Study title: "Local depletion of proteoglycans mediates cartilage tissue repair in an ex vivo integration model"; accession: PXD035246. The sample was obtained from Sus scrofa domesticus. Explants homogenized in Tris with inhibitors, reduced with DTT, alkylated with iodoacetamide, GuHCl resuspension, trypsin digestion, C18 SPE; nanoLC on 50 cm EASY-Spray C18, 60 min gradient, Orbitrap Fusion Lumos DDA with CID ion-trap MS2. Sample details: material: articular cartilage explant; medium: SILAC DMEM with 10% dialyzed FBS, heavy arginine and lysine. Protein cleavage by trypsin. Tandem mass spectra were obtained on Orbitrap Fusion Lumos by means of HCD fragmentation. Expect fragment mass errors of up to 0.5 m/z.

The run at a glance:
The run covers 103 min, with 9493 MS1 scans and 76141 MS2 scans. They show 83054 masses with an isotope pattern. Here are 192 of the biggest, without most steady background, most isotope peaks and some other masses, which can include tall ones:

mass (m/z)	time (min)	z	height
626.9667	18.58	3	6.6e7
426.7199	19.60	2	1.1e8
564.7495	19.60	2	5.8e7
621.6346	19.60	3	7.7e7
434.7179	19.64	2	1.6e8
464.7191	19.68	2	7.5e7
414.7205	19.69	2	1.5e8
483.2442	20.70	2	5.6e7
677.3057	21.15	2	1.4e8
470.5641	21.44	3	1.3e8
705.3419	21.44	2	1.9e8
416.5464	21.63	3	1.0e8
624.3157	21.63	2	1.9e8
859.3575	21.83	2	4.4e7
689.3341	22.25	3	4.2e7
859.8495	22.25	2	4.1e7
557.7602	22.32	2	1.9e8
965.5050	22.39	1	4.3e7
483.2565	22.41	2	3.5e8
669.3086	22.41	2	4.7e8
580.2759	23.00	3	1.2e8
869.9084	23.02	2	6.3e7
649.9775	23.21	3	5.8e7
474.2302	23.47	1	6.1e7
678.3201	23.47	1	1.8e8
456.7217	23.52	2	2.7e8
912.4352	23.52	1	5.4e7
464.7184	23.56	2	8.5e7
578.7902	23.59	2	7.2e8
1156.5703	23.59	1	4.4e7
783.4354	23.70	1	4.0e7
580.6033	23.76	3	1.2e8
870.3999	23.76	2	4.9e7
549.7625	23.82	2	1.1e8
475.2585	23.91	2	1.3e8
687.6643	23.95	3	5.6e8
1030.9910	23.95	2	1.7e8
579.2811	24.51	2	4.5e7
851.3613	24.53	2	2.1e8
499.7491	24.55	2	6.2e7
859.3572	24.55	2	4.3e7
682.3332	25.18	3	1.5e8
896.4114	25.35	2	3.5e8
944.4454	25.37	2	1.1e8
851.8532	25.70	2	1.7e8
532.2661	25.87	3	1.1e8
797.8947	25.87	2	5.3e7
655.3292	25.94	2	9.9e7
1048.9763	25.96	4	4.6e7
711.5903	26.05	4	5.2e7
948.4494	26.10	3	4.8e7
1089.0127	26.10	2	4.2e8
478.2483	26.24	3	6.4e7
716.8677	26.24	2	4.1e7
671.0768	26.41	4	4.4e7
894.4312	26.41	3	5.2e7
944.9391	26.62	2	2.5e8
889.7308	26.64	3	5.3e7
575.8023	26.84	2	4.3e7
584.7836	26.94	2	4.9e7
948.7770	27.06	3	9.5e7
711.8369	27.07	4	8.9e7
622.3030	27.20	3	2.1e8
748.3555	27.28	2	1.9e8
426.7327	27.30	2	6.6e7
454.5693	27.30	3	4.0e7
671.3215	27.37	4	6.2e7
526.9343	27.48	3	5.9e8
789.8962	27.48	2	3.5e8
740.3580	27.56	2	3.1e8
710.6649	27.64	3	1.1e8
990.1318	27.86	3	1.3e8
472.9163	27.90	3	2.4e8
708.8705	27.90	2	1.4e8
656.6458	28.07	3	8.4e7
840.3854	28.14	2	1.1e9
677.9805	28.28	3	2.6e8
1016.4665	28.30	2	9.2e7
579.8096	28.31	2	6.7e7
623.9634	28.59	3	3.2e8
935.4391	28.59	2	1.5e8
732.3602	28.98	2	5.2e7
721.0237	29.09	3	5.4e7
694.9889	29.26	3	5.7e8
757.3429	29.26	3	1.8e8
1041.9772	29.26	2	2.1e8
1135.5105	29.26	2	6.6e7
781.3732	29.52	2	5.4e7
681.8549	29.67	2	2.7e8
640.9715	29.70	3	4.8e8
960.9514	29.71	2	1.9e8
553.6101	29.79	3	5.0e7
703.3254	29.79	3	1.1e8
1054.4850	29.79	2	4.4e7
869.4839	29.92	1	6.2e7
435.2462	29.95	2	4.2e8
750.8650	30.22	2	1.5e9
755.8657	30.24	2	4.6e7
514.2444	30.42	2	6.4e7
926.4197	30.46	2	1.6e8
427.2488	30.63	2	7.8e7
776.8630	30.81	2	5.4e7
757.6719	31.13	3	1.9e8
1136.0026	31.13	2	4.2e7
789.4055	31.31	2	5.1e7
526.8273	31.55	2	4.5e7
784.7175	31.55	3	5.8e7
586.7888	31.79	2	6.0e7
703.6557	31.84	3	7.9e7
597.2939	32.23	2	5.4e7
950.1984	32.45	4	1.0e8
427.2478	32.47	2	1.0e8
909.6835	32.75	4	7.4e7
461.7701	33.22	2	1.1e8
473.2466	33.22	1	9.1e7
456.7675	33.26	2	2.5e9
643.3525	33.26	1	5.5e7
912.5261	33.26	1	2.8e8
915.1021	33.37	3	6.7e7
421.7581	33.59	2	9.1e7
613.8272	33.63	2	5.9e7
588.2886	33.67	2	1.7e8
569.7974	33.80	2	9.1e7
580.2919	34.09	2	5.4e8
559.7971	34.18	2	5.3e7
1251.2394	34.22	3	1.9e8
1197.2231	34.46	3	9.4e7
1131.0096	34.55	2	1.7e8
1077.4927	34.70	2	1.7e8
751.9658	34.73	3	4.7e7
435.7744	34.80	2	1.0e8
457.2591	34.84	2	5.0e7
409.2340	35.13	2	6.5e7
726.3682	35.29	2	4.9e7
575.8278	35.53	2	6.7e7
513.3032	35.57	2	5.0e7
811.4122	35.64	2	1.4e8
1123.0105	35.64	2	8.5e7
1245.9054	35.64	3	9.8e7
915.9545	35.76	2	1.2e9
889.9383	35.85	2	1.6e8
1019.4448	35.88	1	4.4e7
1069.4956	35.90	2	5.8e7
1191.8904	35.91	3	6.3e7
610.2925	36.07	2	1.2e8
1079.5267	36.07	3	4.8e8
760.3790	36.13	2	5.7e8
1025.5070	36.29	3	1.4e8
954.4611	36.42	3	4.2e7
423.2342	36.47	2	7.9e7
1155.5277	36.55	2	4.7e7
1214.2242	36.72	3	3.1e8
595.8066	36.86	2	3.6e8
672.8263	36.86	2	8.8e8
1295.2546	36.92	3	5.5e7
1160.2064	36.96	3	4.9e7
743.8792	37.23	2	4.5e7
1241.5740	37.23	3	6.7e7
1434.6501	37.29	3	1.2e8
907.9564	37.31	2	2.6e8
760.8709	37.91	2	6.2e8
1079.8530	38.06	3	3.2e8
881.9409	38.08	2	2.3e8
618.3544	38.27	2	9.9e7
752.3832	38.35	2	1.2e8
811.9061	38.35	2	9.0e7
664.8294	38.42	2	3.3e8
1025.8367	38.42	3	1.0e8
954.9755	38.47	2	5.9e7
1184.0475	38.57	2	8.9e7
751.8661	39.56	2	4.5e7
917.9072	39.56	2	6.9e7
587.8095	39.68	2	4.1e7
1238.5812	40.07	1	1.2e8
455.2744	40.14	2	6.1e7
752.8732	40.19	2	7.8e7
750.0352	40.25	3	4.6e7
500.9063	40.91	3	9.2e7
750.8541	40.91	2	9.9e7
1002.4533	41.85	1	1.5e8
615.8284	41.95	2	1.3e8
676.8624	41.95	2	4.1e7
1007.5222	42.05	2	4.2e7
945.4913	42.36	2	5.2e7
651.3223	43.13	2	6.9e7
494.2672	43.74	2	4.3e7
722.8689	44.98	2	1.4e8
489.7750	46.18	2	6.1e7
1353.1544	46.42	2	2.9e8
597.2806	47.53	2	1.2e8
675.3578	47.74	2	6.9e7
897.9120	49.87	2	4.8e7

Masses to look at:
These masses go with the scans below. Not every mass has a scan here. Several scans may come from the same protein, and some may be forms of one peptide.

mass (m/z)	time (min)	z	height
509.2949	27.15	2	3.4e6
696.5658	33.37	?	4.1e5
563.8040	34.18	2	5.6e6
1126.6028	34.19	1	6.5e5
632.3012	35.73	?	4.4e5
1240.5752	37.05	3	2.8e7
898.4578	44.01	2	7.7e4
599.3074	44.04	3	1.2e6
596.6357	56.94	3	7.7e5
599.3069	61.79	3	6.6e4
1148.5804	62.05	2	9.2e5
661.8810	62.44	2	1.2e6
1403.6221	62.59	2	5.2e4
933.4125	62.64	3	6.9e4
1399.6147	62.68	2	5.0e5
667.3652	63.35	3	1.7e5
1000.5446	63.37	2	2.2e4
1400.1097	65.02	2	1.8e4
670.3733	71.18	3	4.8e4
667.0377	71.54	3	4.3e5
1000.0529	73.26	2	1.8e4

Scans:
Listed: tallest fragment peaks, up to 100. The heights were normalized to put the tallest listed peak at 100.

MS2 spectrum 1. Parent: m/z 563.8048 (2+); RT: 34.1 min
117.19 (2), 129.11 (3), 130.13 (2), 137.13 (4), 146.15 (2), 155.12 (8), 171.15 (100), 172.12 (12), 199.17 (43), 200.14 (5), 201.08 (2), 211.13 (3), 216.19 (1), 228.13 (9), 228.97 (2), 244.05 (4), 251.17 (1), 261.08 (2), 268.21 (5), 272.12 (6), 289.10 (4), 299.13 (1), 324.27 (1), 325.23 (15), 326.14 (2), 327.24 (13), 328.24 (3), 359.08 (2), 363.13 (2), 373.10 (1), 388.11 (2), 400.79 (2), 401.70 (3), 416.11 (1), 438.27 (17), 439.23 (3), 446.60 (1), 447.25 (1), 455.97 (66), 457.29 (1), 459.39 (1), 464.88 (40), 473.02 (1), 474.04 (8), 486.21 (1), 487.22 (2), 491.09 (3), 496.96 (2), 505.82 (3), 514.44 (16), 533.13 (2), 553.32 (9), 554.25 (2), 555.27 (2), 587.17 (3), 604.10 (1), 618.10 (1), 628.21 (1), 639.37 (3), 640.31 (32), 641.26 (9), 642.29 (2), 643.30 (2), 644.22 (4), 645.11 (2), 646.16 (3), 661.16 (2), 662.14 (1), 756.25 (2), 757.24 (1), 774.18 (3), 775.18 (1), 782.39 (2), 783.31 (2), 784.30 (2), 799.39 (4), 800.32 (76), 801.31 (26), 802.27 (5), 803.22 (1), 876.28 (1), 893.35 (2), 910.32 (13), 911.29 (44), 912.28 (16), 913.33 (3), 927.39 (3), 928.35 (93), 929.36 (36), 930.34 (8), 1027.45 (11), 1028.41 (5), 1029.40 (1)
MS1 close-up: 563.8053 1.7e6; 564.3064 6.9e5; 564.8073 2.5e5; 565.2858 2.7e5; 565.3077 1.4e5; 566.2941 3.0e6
Top candidate: VVQC[Carbamidomethyl]SDLGLK[Label:13C(6)15N(2)] - near certain, 99%
Matched peaks:
ion	m/z
y1-H2O	137.13
y1	155.12
a2	171.15
b2	199.17
y2	268.21
y3	325.23
b3	327.24
y4	438.27
y4 13C	439.23
y8(2+)	464.88
b4	487.22
y9(2+)	514.44
y5	553.32
y5 13C	554.25
y6	640.31
y6 13C	641.26
y7-NH3	783.31
y7	800.32
y7 13C	801.31
y8-H2O	910.32
y8	928.35
y8 13C	929.36
y9	1027.45
y9 13C	1028.41

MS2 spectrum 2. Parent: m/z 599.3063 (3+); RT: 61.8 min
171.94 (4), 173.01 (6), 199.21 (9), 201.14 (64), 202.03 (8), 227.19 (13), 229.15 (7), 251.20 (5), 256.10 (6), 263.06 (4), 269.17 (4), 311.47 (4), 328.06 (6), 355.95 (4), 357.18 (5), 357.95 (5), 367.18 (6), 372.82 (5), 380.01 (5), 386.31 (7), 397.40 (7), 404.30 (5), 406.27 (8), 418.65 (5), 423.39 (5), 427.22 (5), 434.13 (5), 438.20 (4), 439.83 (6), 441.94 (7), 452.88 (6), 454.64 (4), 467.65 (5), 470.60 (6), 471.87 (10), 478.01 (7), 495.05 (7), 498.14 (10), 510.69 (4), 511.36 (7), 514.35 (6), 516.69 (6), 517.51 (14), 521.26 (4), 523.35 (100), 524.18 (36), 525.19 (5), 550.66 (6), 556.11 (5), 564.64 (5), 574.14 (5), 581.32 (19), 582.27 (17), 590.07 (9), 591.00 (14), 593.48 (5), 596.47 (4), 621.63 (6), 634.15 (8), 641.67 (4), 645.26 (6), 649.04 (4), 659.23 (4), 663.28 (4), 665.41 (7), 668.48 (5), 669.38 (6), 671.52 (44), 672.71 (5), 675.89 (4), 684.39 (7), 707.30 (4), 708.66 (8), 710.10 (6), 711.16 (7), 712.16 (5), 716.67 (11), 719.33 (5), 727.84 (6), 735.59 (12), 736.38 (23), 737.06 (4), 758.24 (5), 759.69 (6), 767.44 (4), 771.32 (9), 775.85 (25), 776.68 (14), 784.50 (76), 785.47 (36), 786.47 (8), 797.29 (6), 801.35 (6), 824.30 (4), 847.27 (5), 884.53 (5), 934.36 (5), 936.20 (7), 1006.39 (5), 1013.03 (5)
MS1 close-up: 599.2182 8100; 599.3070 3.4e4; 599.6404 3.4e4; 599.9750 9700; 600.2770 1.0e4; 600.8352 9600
Top candidate: DLPETLNELHLDHNK[Label:13C(6)15N(2)] - near certain, 99%
Matched peaks:
ion	m/z
a2	201.14
b2	229.15
y2	269.17
y3	406.27
y8-H2O(2+)	498.14
y4	521.26
y13(3+)	523.35
b5	556.11
b6	669.38
y11(2+)	671.52
y12(2+)	735.59
y6	771.32
y13-NH3(2+) or y13-H2O(2+)	775.85
y13(2+)	784.50

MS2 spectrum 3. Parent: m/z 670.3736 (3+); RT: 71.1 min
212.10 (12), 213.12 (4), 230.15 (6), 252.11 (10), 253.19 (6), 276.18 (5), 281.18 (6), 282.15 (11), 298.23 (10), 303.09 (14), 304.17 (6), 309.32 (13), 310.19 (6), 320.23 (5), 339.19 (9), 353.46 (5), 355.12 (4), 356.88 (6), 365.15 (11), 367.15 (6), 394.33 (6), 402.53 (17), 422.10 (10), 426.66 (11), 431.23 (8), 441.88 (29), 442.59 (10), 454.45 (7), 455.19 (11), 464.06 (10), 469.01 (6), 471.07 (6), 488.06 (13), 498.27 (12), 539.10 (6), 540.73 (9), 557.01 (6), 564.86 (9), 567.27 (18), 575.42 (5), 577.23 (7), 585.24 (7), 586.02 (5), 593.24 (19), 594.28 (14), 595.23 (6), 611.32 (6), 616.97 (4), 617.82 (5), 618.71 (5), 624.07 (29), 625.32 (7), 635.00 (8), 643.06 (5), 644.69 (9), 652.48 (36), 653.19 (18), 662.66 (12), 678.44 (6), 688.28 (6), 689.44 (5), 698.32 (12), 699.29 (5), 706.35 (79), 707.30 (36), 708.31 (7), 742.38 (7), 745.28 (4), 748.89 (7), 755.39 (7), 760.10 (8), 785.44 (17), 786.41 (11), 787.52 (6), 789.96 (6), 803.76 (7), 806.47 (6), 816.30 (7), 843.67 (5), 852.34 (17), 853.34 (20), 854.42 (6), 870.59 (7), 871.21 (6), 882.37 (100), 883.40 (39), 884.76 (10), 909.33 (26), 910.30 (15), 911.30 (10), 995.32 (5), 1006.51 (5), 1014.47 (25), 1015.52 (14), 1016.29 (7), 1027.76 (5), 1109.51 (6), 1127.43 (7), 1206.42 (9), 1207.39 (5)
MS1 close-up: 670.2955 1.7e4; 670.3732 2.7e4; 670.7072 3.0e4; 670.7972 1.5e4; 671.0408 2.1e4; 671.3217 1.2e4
Top candidate: NHLVEIPPNLPSSLAELR[Label:13C(6)15N(4)] - near certain, 99%
Matched peaks:
ion	m/z
b2	252.11
y2	298.23
b3	365.15
y8(2+) or b8-H2O(2+)	441.88
b4	464.06
y4	498.27
b5	593.24
y5	611.32
y12(2+)	652.48
b6-H2O	688.28
y6	698.32
y6 13C	699.29
b6	706.35
b6 13C	707.30
y7	785.44
y8	882.37
y8 13C	883.40
b9	1014.47
b9 13C	1015.52

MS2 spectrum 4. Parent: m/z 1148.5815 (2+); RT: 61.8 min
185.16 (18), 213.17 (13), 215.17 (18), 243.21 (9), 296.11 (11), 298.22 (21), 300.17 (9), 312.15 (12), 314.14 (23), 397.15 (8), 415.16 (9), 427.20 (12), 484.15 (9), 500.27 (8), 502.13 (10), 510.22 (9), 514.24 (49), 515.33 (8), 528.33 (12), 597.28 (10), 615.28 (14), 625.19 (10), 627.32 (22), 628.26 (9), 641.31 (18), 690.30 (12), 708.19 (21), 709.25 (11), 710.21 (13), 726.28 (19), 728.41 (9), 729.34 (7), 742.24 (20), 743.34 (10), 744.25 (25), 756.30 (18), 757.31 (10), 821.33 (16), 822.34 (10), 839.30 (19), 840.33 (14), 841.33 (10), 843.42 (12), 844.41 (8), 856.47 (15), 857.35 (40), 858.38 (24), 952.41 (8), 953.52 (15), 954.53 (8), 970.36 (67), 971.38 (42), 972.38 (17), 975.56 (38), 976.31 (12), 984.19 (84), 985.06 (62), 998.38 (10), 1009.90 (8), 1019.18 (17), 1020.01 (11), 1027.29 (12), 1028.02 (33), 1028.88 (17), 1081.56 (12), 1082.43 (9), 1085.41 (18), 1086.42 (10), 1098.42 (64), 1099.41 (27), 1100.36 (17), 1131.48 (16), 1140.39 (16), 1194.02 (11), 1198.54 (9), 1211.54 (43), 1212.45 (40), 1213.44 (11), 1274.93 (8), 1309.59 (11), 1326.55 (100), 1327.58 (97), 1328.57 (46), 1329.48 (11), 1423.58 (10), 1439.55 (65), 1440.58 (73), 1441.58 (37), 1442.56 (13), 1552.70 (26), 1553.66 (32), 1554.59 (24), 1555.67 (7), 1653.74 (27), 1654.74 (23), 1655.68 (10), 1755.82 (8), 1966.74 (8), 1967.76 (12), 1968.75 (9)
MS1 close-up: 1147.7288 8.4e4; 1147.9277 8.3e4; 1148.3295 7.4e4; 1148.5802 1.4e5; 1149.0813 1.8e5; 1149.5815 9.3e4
Top candidate: EISPDTTLLDLQNNDISELR[Label:13C(6)15N(4)] - near certain, 99%
Matched peaks:
ion	m/z
a2	215.17
y2	298.22
y3 or b4	427.20
y4	514.24
y4 13C	515.33
a6	615.28
b6-H2O	625.19
y5	627.32
y5 13C	628.26
b7-H2O	726.28
y6	742.24
y6 13C	743.34
b7	744.25
b8-H2O or y7-NH3	839.30
y7	856.47
b8	857.35
b8 13C	858.38
b9-H2O	952.41
y8 or b9	970.36
y17(2+)	984.19
y18(2+)	1028.02
b10	1085.41
b10 13C	1086.42
y9	1098.42
y9 13C	1099.41
b11	1198.54
y10	1211.54
y10 13C	1212.45
b12-NH3 or y11-NH3	1309.59
y11	1326.55
y11 13C	1327.58
b13-NH3	1423.58
y12	1439.55
b13	1440.58
b13 13C	1441.58
y13	1552.70
y14	1653.74
y14 13C	1654.74
y17	1966.74
y17 13C	1967.76

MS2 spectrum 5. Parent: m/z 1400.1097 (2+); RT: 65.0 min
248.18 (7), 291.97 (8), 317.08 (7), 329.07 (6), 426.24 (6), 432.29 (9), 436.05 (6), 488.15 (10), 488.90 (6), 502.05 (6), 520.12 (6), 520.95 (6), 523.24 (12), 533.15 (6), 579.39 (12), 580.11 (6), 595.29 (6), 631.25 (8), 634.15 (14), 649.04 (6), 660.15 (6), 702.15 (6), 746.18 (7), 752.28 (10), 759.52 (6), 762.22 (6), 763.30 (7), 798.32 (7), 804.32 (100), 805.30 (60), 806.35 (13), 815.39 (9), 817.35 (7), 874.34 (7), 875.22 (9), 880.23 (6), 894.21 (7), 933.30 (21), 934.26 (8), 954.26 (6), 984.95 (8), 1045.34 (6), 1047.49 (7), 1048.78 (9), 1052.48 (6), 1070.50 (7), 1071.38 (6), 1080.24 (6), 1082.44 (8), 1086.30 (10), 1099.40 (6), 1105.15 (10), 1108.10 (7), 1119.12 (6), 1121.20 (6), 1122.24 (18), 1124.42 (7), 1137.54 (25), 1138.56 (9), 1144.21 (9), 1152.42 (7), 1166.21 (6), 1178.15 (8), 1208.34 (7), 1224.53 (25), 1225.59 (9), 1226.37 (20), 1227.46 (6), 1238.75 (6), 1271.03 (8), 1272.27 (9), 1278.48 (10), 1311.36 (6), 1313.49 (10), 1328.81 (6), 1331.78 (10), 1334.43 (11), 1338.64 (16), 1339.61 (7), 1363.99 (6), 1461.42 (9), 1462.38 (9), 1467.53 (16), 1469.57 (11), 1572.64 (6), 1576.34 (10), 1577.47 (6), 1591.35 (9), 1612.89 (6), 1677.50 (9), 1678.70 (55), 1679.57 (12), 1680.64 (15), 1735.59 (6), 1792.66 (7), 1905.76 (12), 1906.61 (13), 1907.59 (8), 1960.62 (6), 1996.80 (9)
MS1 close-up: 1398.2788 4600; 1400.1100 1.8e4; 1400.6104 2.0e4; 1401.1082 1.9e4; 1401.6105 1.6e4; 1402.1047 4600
Top candidate: N[Deamidated]MNC[Carbamidomethyl]IEMGGNPLENSGFEPGAFDGLK - toss-up, 55%; else NMN[Deamidated]C[Carbamidomethyl]IEMGGNPLENSGFEPGAFDGLK - toss-up, 40%
Too few site-determining ions to place the modification firmly.
Matched peaks (best match):
ion	m/z
y3	317.08
y4	432.29
b4	520.95
y5	579.39
b5	634.15
b6-NH3	746.18
b6	763.30
y8	804.32
y8 13C	805.30
b7	894.21
y9 or b8-H2O	933.30
b10-NH3	1105.15
b10	1122.24
y11	1137.54
y11 13C	1138.56
y12	1224.53
y12 13C	1225.59
y13	1338.64
y13 13C	1339.61
b13	1461.42
b13 13C	1462.38
y14	1467.53
y16	1677.50
y19	1905.76
y19 13C	1906.61

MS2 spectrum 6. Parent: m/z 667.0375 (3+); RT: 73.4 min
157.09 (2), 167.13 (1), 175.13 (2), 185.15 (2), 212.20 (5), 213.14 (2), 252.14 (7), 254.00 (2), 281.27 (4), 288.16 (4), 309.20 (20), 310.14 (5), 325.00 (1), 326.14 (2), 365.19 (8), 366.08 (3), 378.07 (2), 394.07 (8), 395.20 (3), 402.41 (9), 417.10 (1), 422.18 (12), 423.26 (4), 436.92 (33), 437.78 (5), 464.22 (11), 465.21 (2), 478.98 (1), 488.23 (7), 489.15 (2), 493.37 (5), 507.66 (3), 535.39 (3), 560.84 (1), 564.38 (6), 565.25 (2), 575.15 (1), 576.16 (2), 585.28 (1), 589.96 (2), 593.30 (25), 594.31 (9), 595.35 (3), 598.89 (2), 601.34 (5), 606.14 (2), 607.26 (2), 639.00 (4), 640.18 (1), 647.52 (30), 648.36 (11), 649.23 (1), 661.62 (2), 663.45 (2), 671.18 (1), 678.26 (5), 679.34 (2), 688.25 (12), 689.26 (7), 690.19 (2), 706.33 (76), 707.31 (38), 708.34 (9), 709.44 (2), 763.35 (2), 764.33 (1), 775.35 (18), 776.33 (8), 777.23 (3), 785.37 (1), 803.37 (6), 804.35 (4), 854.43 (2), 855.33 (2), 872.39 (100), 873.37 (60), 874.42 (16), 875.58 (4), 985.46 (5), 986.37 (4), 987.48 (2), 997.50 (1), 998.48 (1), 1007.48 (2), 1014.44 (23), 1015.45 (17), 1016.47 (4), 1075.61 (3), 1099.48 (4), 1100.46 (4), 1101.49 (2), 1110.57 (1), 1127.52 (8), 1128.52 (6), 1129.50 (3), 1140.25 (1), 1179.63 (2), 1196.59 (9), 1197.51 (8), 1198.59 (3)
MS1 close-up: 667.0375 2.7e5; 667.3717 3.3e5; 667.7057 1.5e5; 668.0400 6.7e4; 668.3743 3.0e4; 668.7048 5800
Compared with scan 3, this peptide measures about 10.01 Da lighter. Recurring here: that scan's b2, b3, b4, b5, b6 and b9. Shifted by that mass: that scan's y2 to 288.16, y4 to 488.23, y5 to 601.34, y6 to 688.25, y7 to 775.35.
Top candidate: NHLVEIPPNLPSSLAELR - near certain, 99%
Matched peaks:
ion	m/z
b2	252.14
y2	288.16
b3	365.19
b7(2+)	402.41
y8(2+)	436.92
b4	464.22
b4 13C	465.21
y4	488.23
y4 13C	489.15
y9(2+)	493.37
b9(2+)	507.66
b10(2+)	564.38
b5-NH3	576.16
b5	593.30
b5 13C	594.31
y5	601.34
y12(2+) or b12-H2O(2+)	647.52
y6	688.25
b6	706.33
b6 13C	707.31
y7	775.35
y7 13C	776.33
b7	803.37
b7 13C	804.35
y8-H2O	854.43
y8	872.39
y8 13C	873.37
y9	985.46
y9 13C	986.37
b9	1014.44
b9 13C	1015.45
y10	1099.48
b10	1127.52
b10 13C	1128.52
y11	1196.59
y11 13C	1197.51

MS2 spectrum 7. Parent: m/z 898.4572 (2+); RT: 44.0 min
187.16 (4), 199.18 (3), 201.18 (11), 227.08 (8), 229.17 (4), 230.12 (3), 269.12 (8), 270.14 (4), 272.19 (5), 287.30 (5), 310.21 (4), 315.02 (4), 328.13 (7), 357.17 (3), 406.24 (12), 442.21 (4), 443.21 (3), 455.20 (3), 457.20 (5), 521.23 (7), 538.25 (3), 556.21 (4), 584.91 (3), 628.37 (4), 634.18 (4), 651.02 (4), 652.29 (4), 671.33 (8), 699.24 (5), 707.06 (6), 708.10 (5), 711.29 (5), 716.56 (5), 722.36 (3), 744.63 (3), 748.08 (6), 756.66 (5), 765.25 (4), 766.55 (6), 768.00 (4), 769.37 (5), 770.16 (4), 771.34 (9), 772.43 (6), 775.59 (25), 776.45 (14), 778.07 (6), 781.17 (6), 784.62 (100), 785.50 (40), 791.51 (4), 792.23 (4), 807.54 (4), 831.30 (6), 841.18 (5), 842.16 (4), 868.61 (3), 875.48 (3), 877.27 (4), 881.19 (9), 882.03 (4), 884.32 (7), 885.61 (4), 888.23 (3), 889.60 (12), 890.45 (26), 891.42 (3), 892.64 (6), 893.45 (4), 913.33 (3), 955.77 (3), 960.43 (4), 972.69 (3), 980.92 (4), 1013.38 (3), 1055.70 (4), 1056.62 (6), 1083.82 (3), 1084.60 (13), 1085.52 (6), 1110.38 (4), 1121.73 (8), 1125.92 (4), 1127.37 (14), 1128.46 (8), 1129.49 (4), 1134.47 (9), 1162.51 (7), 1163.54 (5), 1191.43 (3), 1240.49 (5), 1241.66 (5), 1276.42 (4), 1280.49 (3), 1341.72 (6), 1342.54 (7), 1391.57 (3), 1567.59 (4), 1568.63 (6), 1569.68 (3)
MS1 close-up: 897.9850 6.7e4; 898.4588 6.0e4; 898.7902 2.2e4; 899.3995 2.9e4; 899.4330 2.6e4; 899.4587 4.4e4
Same neutral mass as scan 2, in a different charge state, but 18 min earlier. Recurring here: scan 2's b2, b5, y2, y3, y4, y6, y11(2+) and y13(2+).
Top candidate: DLPETLNELHLDHNK[Label:13C(6)15N(2)] - near certain, 99%
Matched peaks:
ion	m/z
a2	201.18
b2	229.17
y2	269.12
y3	406.24
b4	455.20
y4	521.23
b5-H2O	538.25
b5	556.21
y11(2+)	671.33
b7-H2O	765.25
y6	771.34
y13-H2O(2+)	775.59
y13(2+)	784.62
precursor-H2O(2+)	889.60
y8	1013.38
y9	1127.37
y9 13C	1128.46
a10	1134.47
b10	1162.51
b10 13C	1163.54
y11	1341.72

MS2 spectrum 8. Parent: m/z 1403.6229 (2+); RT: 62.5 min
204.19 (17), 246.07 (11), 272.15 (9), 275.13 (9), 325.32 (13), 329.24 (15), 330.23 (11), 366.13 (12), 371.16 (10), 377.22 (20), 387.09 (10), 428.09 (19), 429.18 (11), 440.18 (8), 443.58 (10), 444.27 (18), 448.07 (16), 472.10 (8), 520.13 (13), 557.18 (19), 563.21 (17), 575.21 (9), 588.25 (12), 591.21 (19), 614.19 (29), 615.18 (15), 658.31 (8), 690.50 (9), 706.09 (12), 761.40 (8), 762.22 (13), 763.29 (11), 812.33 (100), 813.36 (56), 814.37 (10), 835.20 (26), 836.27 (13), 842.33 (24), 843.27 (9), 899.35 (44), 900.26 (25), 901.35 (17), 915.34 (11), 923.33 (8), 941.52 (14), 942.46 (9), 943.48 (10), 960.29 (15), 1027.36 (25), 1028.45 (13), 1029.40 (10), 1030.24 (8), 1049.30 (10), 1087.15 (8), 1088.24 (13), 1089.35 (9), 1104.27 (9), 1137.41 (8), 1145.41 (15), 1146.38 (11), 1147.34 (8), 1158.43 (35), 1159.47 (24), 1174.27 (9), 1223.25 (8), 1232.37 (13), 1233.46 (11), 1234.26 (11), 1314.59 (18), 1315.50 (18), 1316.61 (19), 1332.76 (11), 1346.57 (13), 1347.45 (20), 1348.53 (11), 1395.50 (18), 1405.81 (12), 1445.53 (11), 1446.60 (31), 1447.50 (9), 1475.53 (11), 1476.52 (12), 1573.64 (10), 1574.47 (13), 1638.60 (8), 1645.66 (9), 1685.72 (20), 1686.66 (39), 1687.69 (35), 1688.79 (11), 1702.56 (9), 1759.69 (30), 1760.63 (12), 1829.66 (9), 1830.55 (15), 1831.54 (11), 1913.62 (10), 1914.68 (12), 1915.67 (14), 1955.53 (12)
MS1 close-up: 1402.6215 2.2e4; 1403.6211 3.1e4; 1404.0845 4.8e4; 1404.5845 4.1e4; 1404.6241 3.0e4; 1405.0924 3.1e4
Top candidate: NMNC[Carbamidomethyl]IEMGGNPLENSGFEPGAFDGLK[Label:13C(6)15N(2)] - near certain, 99%
Matched peaks:
ion	m/z
b2	246.07
y3	325.32
y4	440.18
b4	520.13
y6	658.31
b6	762.22
y8	812.33
y8 13C	813.36
y9	941.52
y9 13C	942.46
b10-NH3	1104.27
y11	1145.41
y11 13C	1146.38
y12	1232.37
y12 13C	1233.46
b12-NH3	1314.59
b12-NH3 13C	1315.50
y13	1346.57
y14	1475.53
y14 13C	1476.52
b14	1574.47
y16	1685.72

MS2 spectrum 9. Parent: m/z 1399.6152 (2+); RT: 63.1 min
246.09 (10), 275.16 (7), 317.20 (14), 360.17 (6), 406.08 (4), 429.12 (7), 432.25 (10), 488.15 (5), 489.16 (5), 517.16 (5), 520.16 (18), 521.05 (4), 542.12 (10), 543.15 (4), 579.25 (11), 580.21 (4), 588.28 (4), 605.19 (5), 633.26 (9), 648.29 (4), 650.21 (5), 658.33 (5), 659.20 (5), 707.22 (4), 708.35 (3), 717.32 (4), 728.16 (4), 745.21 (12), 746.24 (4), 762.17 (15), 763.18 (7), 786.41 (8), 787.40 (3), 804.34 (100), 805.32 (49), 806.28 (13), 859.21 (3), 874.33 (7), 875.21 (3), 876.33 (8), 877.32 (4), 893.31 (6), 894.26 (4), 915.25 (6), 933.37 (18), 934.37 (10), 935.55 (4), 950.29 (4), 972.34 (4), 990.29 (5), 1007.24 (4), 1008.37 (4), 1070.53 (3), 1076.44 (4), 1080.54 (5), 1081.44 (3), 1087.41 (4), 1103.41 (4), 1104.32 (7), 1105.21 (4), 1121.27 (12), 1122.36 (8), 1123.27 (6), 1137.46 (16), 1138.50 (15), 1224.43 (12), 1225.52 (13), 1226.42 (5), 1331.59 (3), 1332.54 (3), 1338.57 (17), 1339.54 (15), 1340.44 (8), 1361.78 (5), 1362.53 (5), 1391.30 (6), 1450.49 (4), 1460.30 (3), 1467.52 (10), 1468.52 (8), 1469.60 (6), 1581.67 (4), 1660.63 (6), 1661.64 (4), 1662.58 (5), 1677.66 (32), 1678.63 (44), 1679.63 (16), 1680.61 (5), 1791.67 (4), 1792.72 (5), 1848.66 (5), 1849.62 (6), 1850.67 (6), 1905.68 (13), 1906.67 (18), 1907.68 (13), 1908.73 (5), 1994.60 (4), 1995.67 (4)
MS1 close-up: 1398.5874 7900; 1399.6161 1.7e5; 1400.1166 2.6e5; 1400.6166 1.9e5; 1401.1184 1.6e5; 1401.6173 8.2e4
Relative to scan 8, this peptide measures about 8.02 Da lighter. Recurring here: that scan's b2, b4 and b6. Moved by the same mass: scan 8's y3 to 317.20, y4 to 432.25, y6 to 650.21, y8 to 804.34, y9 to 933.37.
Top candidate: NMNC[Carbamidomethyl]IEMGGNPLENSGFEPGAFDGLK - near certain, 99%
Matched peaks:
ion	m/z
b2	246.09
y3	317.20
b3	360.17
y4	432.25
b4	520.16
b4 13C	521.05
y5	579.25
y5 13C	580.21
a5	605.19
b5 or y6-NH3	633.26
y6	650.21
y7	707.22
b6-NH3	745.21
b6-NH3 13C	746.24
b6	762.17
b6 13C	763.18
y8-H2O	786.41
y8	804.34
y8 13C	805.32
b7-NH3	876.33
b7-NH3 13C	877.32
b7	893.31
b7 13C	894.26
y9	933.37
y9 13C	934.37
b8	950.29
b9-NH3	990.29
b9	1007.24
y10	1080.54
y10 13C	1081.44
b10-H2O	1103.41
b10-NH3	1104.32
b10-NH3 13C	1105.21
b10	1121.27
b10 13C	1122.36
y11	1137.46
y12	1224.43
b12	1331.59
b12 13C	1332.54
y13	1338.57
y13 13C	1339.54
y14-NH3	1450.49
y14	1467.52
y14 13C	1468.52
y16-NH3	1660.63
y16	1677.66
y17	1791.67
y17 13C	1792.72
y19	1905.68
y19 13C	1906.67
b18	1994.60
b18 13C	1995.67

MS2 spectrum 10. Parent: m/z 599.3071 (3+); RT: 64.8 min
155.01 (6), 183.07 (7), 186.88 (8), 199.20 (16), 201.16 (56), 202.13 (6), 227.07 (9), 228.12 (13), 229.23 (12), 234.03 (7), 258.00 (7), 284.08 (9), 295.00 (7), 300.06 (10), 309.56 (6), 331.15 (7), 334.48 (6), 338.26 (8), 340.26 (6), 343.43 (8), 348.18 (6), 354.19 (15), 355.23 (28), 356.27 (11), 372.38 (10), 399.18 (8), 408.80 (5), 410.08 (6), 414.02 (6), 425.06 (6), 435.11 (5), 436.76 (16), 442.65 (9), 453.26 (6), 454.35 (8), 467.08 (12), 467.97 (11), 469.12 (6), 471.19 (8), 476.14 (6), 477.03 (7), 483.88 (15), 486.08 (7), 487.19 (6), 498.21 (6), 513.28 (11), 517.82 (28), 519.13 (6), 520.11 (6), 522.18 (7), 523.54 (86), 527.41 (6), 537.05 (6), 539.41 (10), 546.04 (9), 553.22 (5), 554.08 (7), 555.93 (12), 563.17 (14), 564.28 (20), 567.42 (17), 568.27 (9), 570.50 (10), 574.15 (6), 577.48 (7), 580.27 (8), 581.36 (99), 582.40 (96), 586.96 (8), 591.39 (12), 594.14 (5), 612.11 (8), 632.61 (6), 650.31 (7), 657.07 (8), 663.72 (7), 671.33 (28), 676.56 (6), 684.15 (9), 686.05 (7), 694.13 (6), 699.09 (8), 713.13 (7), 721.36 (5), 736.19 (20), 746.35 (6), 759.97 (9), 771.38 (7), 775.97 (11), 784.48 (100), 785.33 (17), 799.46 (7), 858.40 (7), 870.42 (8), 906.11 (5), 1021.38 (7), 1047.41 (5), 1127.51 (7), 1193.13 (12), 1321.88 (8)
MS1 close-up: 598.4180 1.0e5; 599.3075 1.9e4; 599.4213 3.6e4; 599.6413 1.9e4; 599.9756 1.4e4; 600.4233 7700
Same neutral mass as scan 7, in a different charge state, but 21 min later. Recurring here: scan 7's y6, y9, y11(2+) and y13(2+).
Top candidate: DLPETLNELHLDHNK[Label:13C(6)15N(2)] - near certain, 99%
Matched peaks:
ion	m/z
y1	155.01
a2	201.16
y7(2+)	442.65
b9(2+)	513.28
y13(3+)	523.54
y9(2+)	564.28
b10(2+)	581.36
y11(2+)	671.33
y12(2+)	736.19
y6	771.38
y13(2+)	784.48
y9	1127.51

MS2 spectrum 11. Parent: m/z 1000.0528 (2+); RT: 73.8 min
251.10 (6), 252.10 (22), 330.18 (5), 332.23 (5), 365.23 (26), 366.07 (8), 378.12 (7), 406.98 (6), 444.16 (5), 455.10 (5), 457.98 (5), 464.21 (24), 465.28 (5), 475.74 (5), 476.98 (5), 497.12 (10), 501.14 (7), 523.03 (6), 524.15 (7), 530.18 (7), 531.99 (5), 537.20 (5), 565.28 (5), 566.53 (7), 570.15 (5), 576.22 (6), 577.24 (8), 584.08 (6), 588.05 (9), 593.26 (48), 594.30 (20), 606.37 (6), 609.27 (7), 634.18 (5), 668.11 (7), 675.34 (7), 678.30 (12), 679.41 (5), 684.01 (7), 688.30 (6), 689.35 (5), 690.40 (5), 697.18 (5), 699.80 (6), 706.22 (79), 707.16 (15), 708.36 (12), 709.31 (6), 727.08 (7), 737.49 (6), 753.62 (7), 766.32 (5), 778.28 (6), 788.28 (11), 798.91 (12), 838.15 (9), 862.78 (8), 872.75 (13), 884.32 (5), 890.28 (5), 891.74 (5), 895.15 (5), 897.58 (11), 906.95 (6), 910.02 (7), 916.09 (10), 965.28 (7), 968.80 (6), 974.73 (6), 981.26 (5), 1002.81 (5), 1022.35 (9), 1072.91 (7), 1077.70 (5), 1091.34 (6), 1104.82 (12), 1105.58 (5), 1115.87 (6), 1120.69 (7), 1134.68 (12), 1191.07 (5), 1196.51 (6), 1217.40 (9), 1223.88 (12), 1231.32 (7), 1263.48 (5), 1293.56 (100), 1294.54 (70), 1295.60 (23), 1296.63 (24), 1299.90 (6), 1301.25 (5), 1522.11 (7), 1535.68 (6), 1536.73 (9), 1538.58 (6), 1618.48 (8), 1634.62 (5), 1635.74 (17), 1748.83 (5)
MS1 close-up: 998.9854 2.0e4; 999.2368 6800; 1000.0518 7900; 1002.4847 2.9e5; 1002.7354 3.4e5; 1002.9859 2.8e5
The same neutral mass as scan 6, in a different charge state and at about the same time. Shared peaks include scan 6's b2, b3, b4, b5 and b6.
Top candidate: NHLVEIPPNLPSSLAELR - near certain, 99%
Matched peaks:
ion	m/z
b2	252.10
b3	365.23
b3 13C	366.07
b4	464.21
b4 13C	465.28
a5	565.28
b5-NH3	576.22
b5	593.26
b5 13C	594.30
a6	678.30
b6	706.22
b6 13C	707.16
y12	1293.56
y12 13C	1294.54
y14	1535.68

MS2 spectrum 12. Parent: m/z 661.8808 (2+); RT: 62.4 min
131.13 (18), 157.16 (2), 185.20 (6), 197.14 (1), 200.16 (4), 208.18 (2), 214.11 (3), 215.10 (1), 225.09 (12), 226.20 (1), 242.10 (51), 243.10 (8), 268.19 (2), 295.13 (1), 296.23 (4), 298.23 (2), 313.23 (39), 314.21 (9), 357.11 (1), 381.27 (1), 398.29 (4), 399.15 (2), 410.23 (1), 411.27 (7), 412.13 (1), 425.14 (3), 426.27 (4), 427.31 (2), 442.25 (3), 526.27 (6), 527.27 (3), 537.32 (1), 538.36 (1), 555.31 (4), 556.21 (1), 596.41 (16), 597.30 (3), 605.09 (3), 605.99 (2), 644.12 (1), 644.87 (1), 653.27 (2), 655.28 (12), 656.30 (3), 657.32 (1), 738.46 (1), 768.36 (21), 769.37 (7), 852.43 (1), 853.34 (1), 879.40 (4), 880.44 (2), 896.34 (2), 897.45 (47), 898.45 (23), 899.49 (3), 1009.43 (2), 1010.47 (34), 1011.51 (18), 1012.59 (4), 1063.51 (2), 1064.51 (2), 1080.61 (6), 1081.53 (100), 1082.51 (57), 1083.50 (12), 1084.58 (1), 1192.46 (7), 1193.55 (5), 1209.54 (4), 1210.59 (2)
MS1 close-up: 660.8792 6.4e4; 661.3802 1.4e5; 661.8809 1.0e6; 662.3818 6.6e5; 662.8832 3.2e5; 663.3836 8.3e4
Top candidate: IQAIELEDLLR[Label:13C(6)15N(4)] - near certain, 99%
Matched peaks:
ion	m/z
y1	185.20
a2	214.11
b2-NH3	225.09
b2	242.10
b3-NH3	296.23
y2	298.23
b3	313.23
a4	398.29
y3	411.27
y3 13C	412.13
b4	426.27
y4	526.27
b5	555.31
b5 13C	556.21
y10-H2O(2+)	596.41
y5	655.28
y5 13C	656.30
y6	768.36
y7-H2O	879.40
y7	897.45
y7 13C	898.45
y8	1010.47
y8 13C	1011.51
y9	1081.53
y9 13C	1082.51
y10	1209.54
y10 13C	1210.59

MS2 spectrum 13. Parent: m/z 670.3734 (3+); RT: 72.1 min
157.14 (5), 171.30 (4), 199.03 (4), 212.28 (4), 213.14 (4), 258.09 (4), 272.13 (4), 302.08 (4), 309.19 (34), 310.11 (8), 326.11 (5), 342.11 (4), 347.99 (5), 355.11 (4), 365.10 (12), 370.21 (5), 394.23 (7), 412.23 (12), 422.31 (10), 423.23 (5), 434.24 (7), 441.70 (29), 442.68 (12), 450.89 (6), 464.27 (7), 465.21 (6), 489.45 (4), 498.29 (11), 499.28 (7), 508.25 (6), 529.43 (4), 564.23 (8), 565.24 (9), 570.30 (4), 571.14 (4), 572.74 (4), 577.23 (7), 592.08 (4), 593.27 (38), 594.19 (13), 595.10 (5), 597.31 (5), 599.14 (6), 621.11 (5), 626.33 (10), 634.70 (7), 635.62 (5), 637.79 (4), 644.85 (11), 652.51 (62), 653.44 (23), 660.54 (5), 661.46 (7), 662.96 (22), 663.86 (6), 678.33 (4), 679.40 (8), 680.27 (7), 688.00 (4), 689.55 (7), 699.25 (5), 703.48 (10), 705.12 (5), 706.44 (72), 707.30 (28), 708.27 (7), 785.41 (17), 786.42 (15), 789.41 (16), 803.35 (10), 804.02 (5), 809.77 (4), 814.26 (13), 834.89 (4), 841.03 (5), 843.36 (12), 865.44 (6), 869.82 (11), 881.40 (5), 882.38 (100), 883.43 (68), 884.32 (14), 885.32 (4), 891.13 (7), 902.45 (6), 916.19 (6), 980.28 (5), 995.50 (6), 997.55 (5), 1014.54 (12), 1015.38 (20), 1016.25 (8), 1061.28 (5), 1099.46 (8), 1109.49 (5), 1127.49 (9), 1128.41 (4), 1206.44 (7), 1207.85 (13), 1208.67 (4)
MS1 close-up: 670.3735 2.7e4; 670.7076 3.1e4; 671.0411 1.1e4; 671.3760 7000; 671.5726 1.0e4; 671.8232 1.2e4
Same precursor as scan 3. Shared peaks include that scan's b4, b5, b6, b9, y4, y7, y8 and y12(2+).
Top candidate: NHLVEIPPNLPSSLAELR[Label:13C(6)15N(4)] - near certain, 99%
Matched peaks:
ion	m/z
b3	365.10
y8(2+) or b8-H2O(2+)	441.70
b4	464.27
y4	498.29
b5	593.27
b5 13C	594.19
y12(2+)	652.51
b6	706.44
b6 13C	707.30
y7	785.41
b7	803.35
y8-NH3	865.44
y8	882.38
y8 13C	883.43
y9	995.50
b9	1014.54
b10	1127.49
b10 13C	1128.41

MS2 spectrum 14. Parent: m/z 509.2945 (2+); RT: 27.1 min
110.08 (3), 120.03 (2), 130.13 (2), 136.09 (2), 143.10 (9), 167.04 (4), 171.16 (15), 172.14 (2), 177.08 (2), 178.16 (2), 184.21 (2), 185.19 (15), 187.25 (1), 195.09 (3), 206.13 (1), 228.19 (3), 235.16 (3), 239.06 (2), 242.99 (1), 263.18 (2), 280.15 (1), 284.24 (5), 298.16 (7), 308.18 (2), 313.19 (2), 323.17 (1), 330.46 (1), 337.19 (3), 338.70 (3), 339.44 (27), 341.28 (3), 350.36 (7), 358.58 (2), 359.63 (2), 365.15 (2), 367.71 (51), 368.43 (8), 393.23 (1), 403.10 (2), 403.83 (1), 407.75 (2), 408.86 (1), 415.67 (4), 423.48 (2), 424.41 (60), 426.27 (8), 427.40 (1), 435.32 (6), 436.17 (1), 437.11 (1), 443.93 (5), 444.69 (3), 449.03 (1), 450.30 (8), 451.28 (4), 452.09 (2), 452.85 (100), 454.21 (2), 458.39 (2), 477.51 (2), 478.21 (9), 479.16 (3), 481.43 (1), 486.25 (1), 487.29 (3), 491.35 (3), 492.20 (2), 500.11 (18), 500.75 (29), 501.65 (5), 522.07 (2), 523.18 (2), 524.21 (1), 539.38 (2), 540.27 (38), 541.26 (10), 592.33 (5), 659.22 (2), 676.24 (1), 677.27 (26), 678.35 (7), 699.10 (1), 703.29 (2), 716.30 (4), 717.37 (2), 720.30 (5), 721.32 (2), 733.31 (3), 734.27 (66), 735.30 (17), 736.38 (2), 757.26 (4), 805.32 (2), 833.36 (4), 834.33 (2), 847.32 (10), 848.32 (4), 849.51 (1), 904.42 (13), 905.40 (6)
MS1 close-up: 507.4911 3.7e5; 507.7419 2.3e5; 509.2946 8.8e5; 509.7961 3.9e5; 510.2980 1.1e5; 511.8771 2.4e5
Top candidate: LGLGHNQIR[Label:13C(6)15N(4)] - near certain, 99%
Matched peaks:
ion	m/z
H immonium	110.08
a2	143.10
y1-H2O	167.04
b2	171.16
y1	185.19
b3	284.24
y2	298.16
y5(2+)	339.44
b4	341.28
y6(2+)	367.71
y7(2+)	424.41
y3	426.27
y3 13C	427.40
a5	450.30
y8(2+)	452.85
b5	478.21
b5 13C	479.16
precursor-H2O(2+)	500.11
y4	540.27
y4 13C	541.26
b6	592.33
y5	677.27
y5 13C	678.35
y6-H2O	716.30
y6-H2O 13C	717.37
b7	720.30
b7 13C	721.32
y6	734.27
y6 13C	735.30
b8	833.36
b8 13C	834.33
y7	847.32
y7 13C	848.32
y8	904.42
y8 13C	905.40

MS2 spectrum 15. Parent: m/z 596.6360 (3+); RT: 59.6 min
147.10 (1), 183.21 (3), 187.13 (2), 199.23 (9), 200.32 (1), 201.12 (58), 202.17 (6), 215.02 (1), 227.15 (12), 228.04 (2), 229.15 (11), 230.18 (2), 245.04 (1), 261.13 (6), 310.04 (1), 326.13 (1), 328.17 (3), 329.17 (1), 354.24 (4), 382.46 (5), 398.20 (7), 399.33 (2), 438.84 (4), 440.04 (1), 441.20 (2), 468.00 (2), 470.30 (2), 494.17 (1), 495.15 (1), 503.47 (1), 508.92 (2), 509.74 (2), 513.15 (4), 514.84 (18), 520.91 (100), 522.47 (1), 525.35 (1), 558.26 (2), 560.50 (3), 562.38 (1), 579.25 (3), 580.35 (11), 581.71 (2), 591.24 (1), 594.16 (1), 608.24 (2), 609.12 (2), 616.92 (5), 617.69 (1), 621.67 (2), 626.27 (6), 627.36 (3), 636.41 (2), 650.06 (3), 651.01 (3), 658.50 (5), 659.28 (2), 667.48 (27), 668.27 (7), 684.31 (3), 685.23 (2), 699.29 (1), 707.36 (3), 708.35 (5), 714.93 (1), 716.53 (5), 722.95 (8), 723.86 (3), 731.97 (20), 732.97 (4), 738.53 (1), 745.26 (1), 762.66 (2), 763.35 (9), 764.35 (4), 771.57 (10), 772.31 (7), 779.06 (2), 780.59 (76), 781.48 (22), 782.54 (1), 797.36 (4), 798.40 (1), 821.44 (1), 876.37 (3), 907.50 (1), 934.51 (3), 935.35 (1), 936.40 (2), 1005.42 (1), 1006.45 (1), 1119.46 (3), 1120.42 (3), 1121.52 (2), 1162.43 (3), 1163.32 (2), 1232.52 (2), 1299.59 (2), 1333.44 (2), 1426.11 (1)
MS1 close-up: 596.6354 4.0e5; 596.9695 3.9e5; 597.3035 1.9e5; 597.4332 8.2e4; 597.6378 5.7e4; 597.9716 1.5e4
Against scan 2, this peptide measures about 8.01 Da lighter. The peaks in common include scan 2's b2. Shifted by that mass, divided by the ion's charge: scan 2's y2 to 261.13, y3 to 398.20, y6 to 763.35, y11(2+) to 667.48, y12(2+) to 731.97.
Top candidate: DLPETLNELHLDHNK - near certain, 99%
Matched peaks:
ion	m/z
a2	201.12
b2	229.15
y2	261.13
y3	398.20
y3 13C	399.33
y7(2+)	438.84
y13-H2O(3+)	514.84
y13(3+)	520.91
y9(2+)	560.50
b10(2+)	581.71
y10(2+)	616.92
y5	626.27
y5 13C	627.36
y11(2+)	667.48
y12-H2O(2+)	722.95
y12(2+)	731.97
y6	763.35
y13-H2O(2+)	771.57
y13(2+)	780.59
y7	876.37
y9	1119.46
b10	1162.43
b10 13C	1163.32

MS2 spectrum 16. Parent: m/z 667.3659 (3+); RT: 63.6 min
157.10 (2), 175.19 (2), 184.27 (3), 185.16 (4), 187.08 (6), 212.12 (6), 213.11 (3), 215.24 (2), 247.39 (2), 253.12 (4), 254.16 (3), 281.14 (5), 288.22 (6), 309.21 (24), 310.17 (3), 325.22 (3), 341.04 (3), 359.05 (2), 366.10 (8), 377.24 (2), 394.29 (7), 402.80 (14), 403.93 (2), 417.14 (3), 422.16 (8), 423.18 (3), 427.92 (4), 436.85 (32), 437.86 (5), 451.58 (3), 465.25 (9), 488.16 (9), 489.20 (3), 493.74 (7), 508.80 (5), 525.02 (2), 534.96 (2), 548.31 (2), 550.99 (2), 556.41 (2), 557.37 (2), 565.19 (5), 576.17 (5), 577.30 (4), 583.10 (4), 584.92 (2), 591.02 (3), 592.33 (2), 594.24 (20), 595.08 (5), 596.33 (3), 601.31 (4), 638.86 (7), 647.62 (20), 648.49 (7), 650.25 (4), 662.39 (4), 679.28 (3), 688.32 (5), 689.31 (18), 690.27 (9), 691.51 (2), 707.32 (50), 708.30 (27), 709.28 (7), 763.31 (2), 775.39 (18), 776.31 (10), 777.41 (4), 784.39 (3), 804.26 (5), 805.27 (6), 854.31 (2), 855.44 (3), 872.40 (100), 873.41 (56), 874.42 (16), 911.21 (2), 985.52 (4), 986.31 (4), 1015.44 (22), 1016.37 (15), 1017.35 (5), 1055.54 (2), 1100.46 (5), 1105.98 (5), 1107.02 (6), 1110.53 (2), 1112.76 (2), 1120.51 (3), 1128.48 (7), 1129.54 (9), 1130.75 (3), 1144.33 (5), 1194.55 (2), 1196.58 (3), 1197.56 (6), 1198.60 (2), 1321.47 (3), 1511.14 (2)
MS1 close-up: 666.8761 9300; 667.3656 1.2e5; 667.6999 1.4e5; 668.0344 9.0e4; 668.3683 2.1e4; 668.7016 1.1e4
Relative to scan 6, this peptide measures about 0.99 Da heavier. Shared peaks include scan 6's y4, y5, y6, y7, y8, y8(2+), y9 and y11.
Top candidate: N[Deamidated]HLVEIPPNLPSSLAELR - near certain, 98%
Matched peaks:
ion	m/z
b2	253.12
y2	288.22
b3	366.10
b7(2+)	402.80
y3	417.14
y8(2+)	436.85
b4	465.25
y4	488.16
y4 13C	489.20
b5-H2O	576.17
b5	594.24
b5 13C	595.08
y5	601.31
y12(2+)	647.62
y6	688.32
b6-H2O	689.31
b6	707.32
b6 13C	708.30
y7	775.39
y7 13C	776.31
b7	804.26
y8-NH3	855.44
y8	872.40
y8 13C	873.41
y9	985.52
b9	1015.44
b9 13C	1016.37
b10-H2O	1110.53
b10	1128.48
y11	1196.58

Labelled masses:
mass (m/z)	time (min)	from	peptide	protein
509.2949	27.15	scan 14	LGLGHNQIR[Label:13C(6)15N(4)]	Biglycan (A0A480XDR9)
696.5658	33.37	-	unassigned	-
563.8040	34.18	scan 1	VVQC[Carbamidomethyl]SDLGLK[Label:13C(6)15N(2)]	Biglycan (A0A480XDR9)
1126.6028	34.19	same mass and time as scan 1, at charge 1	VVQC[Carbamidomethyl]SDLGLK[Label:13C(6)15N(2)]	Biglycan (A0A480XDR9)
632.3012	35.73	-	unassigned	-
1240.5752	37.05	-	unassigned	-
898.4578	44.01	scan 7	DLPETLNELHLDHNK[Label:13C(6)15N(2)]	Biglycan (A0A480XDR9)
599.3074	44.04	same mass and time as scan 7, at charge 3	DLPETLNELHLDHNK[Label:13C(6)15N(2)]	Biglycan (A0A480XDR9)
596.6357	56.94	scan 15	DLPETLNELHLDHNK	Biglycan (A0A480XDR9)
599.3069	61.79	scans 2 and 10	DLPETLNELHLDHNK[Label:13C(6)15N(2)]	Biglycan (A0A480XDR9)
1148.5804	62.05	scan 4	EISPDTTLLDLQNNDISELR[Label:13C(6)15N(4)]	Biglycan (A0A480XDR9)
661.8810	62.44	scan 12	IQAIELEDLLR[Label:13C(6)15N(4)]	Biglycan (A0A480XDR9)
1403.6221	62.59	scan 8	NMNC[Carbamidomethyl]IEMGGNPLENSGFEPGAFDGLK[Label:13C(6)15N(2)]	Biglycan (A0A480XDR9)
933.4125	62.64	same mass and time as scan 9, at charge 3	NMNC[Carbamidomethyl]IEMGGNPLENSGFEPGAFDGLK	Biglycan (A0A480XDR9)
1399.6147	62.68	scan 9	NMNC[Carbamidomethyl]IEMGGNPLENSGFEPGAFDGLK	Biglycan (A0A480XDR9)
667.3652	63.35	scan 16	N[Deamidated]HLVEIPPNLPSSLAELR	Biglycan (A0A480XDR9)
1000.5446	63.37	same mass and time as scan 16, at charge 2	N[Deamidated]HLVEIPPNLPSSLAELR	Biglycan (A0A480XDR9)
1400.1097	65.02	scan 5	N[Deamidated]MNC[Carbamidomethyl]IEMGGNPLENSGFEPGAFDGLK (site uncertain)	Biglycan (A0A480XDR9)
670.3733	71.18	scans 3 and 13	NHLVEIPPNLPSSLAELR[Label:13C(6)15N(4)]	Biglycan (A0A480XDR9)
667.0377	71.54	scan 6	NHLVEIPPNLPSSLAELR	Biglycan (A0A480XDR9)
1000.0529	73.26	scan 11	NHLVEIPPNLPSSLAELR	Biglycan (A0A480XDR9)

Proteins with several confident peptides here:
- Scans 1, 2, 3, 4, 5, 6, 7, 8, 9, 10, 11, 12, 13, 14, 15 and 16: 7 peptides of Biglycan (A0A480XDR9). These scans cover residues 141-150, 155-174, 216-233, 252-277, 294-319 and 326-334 of its 436 residues.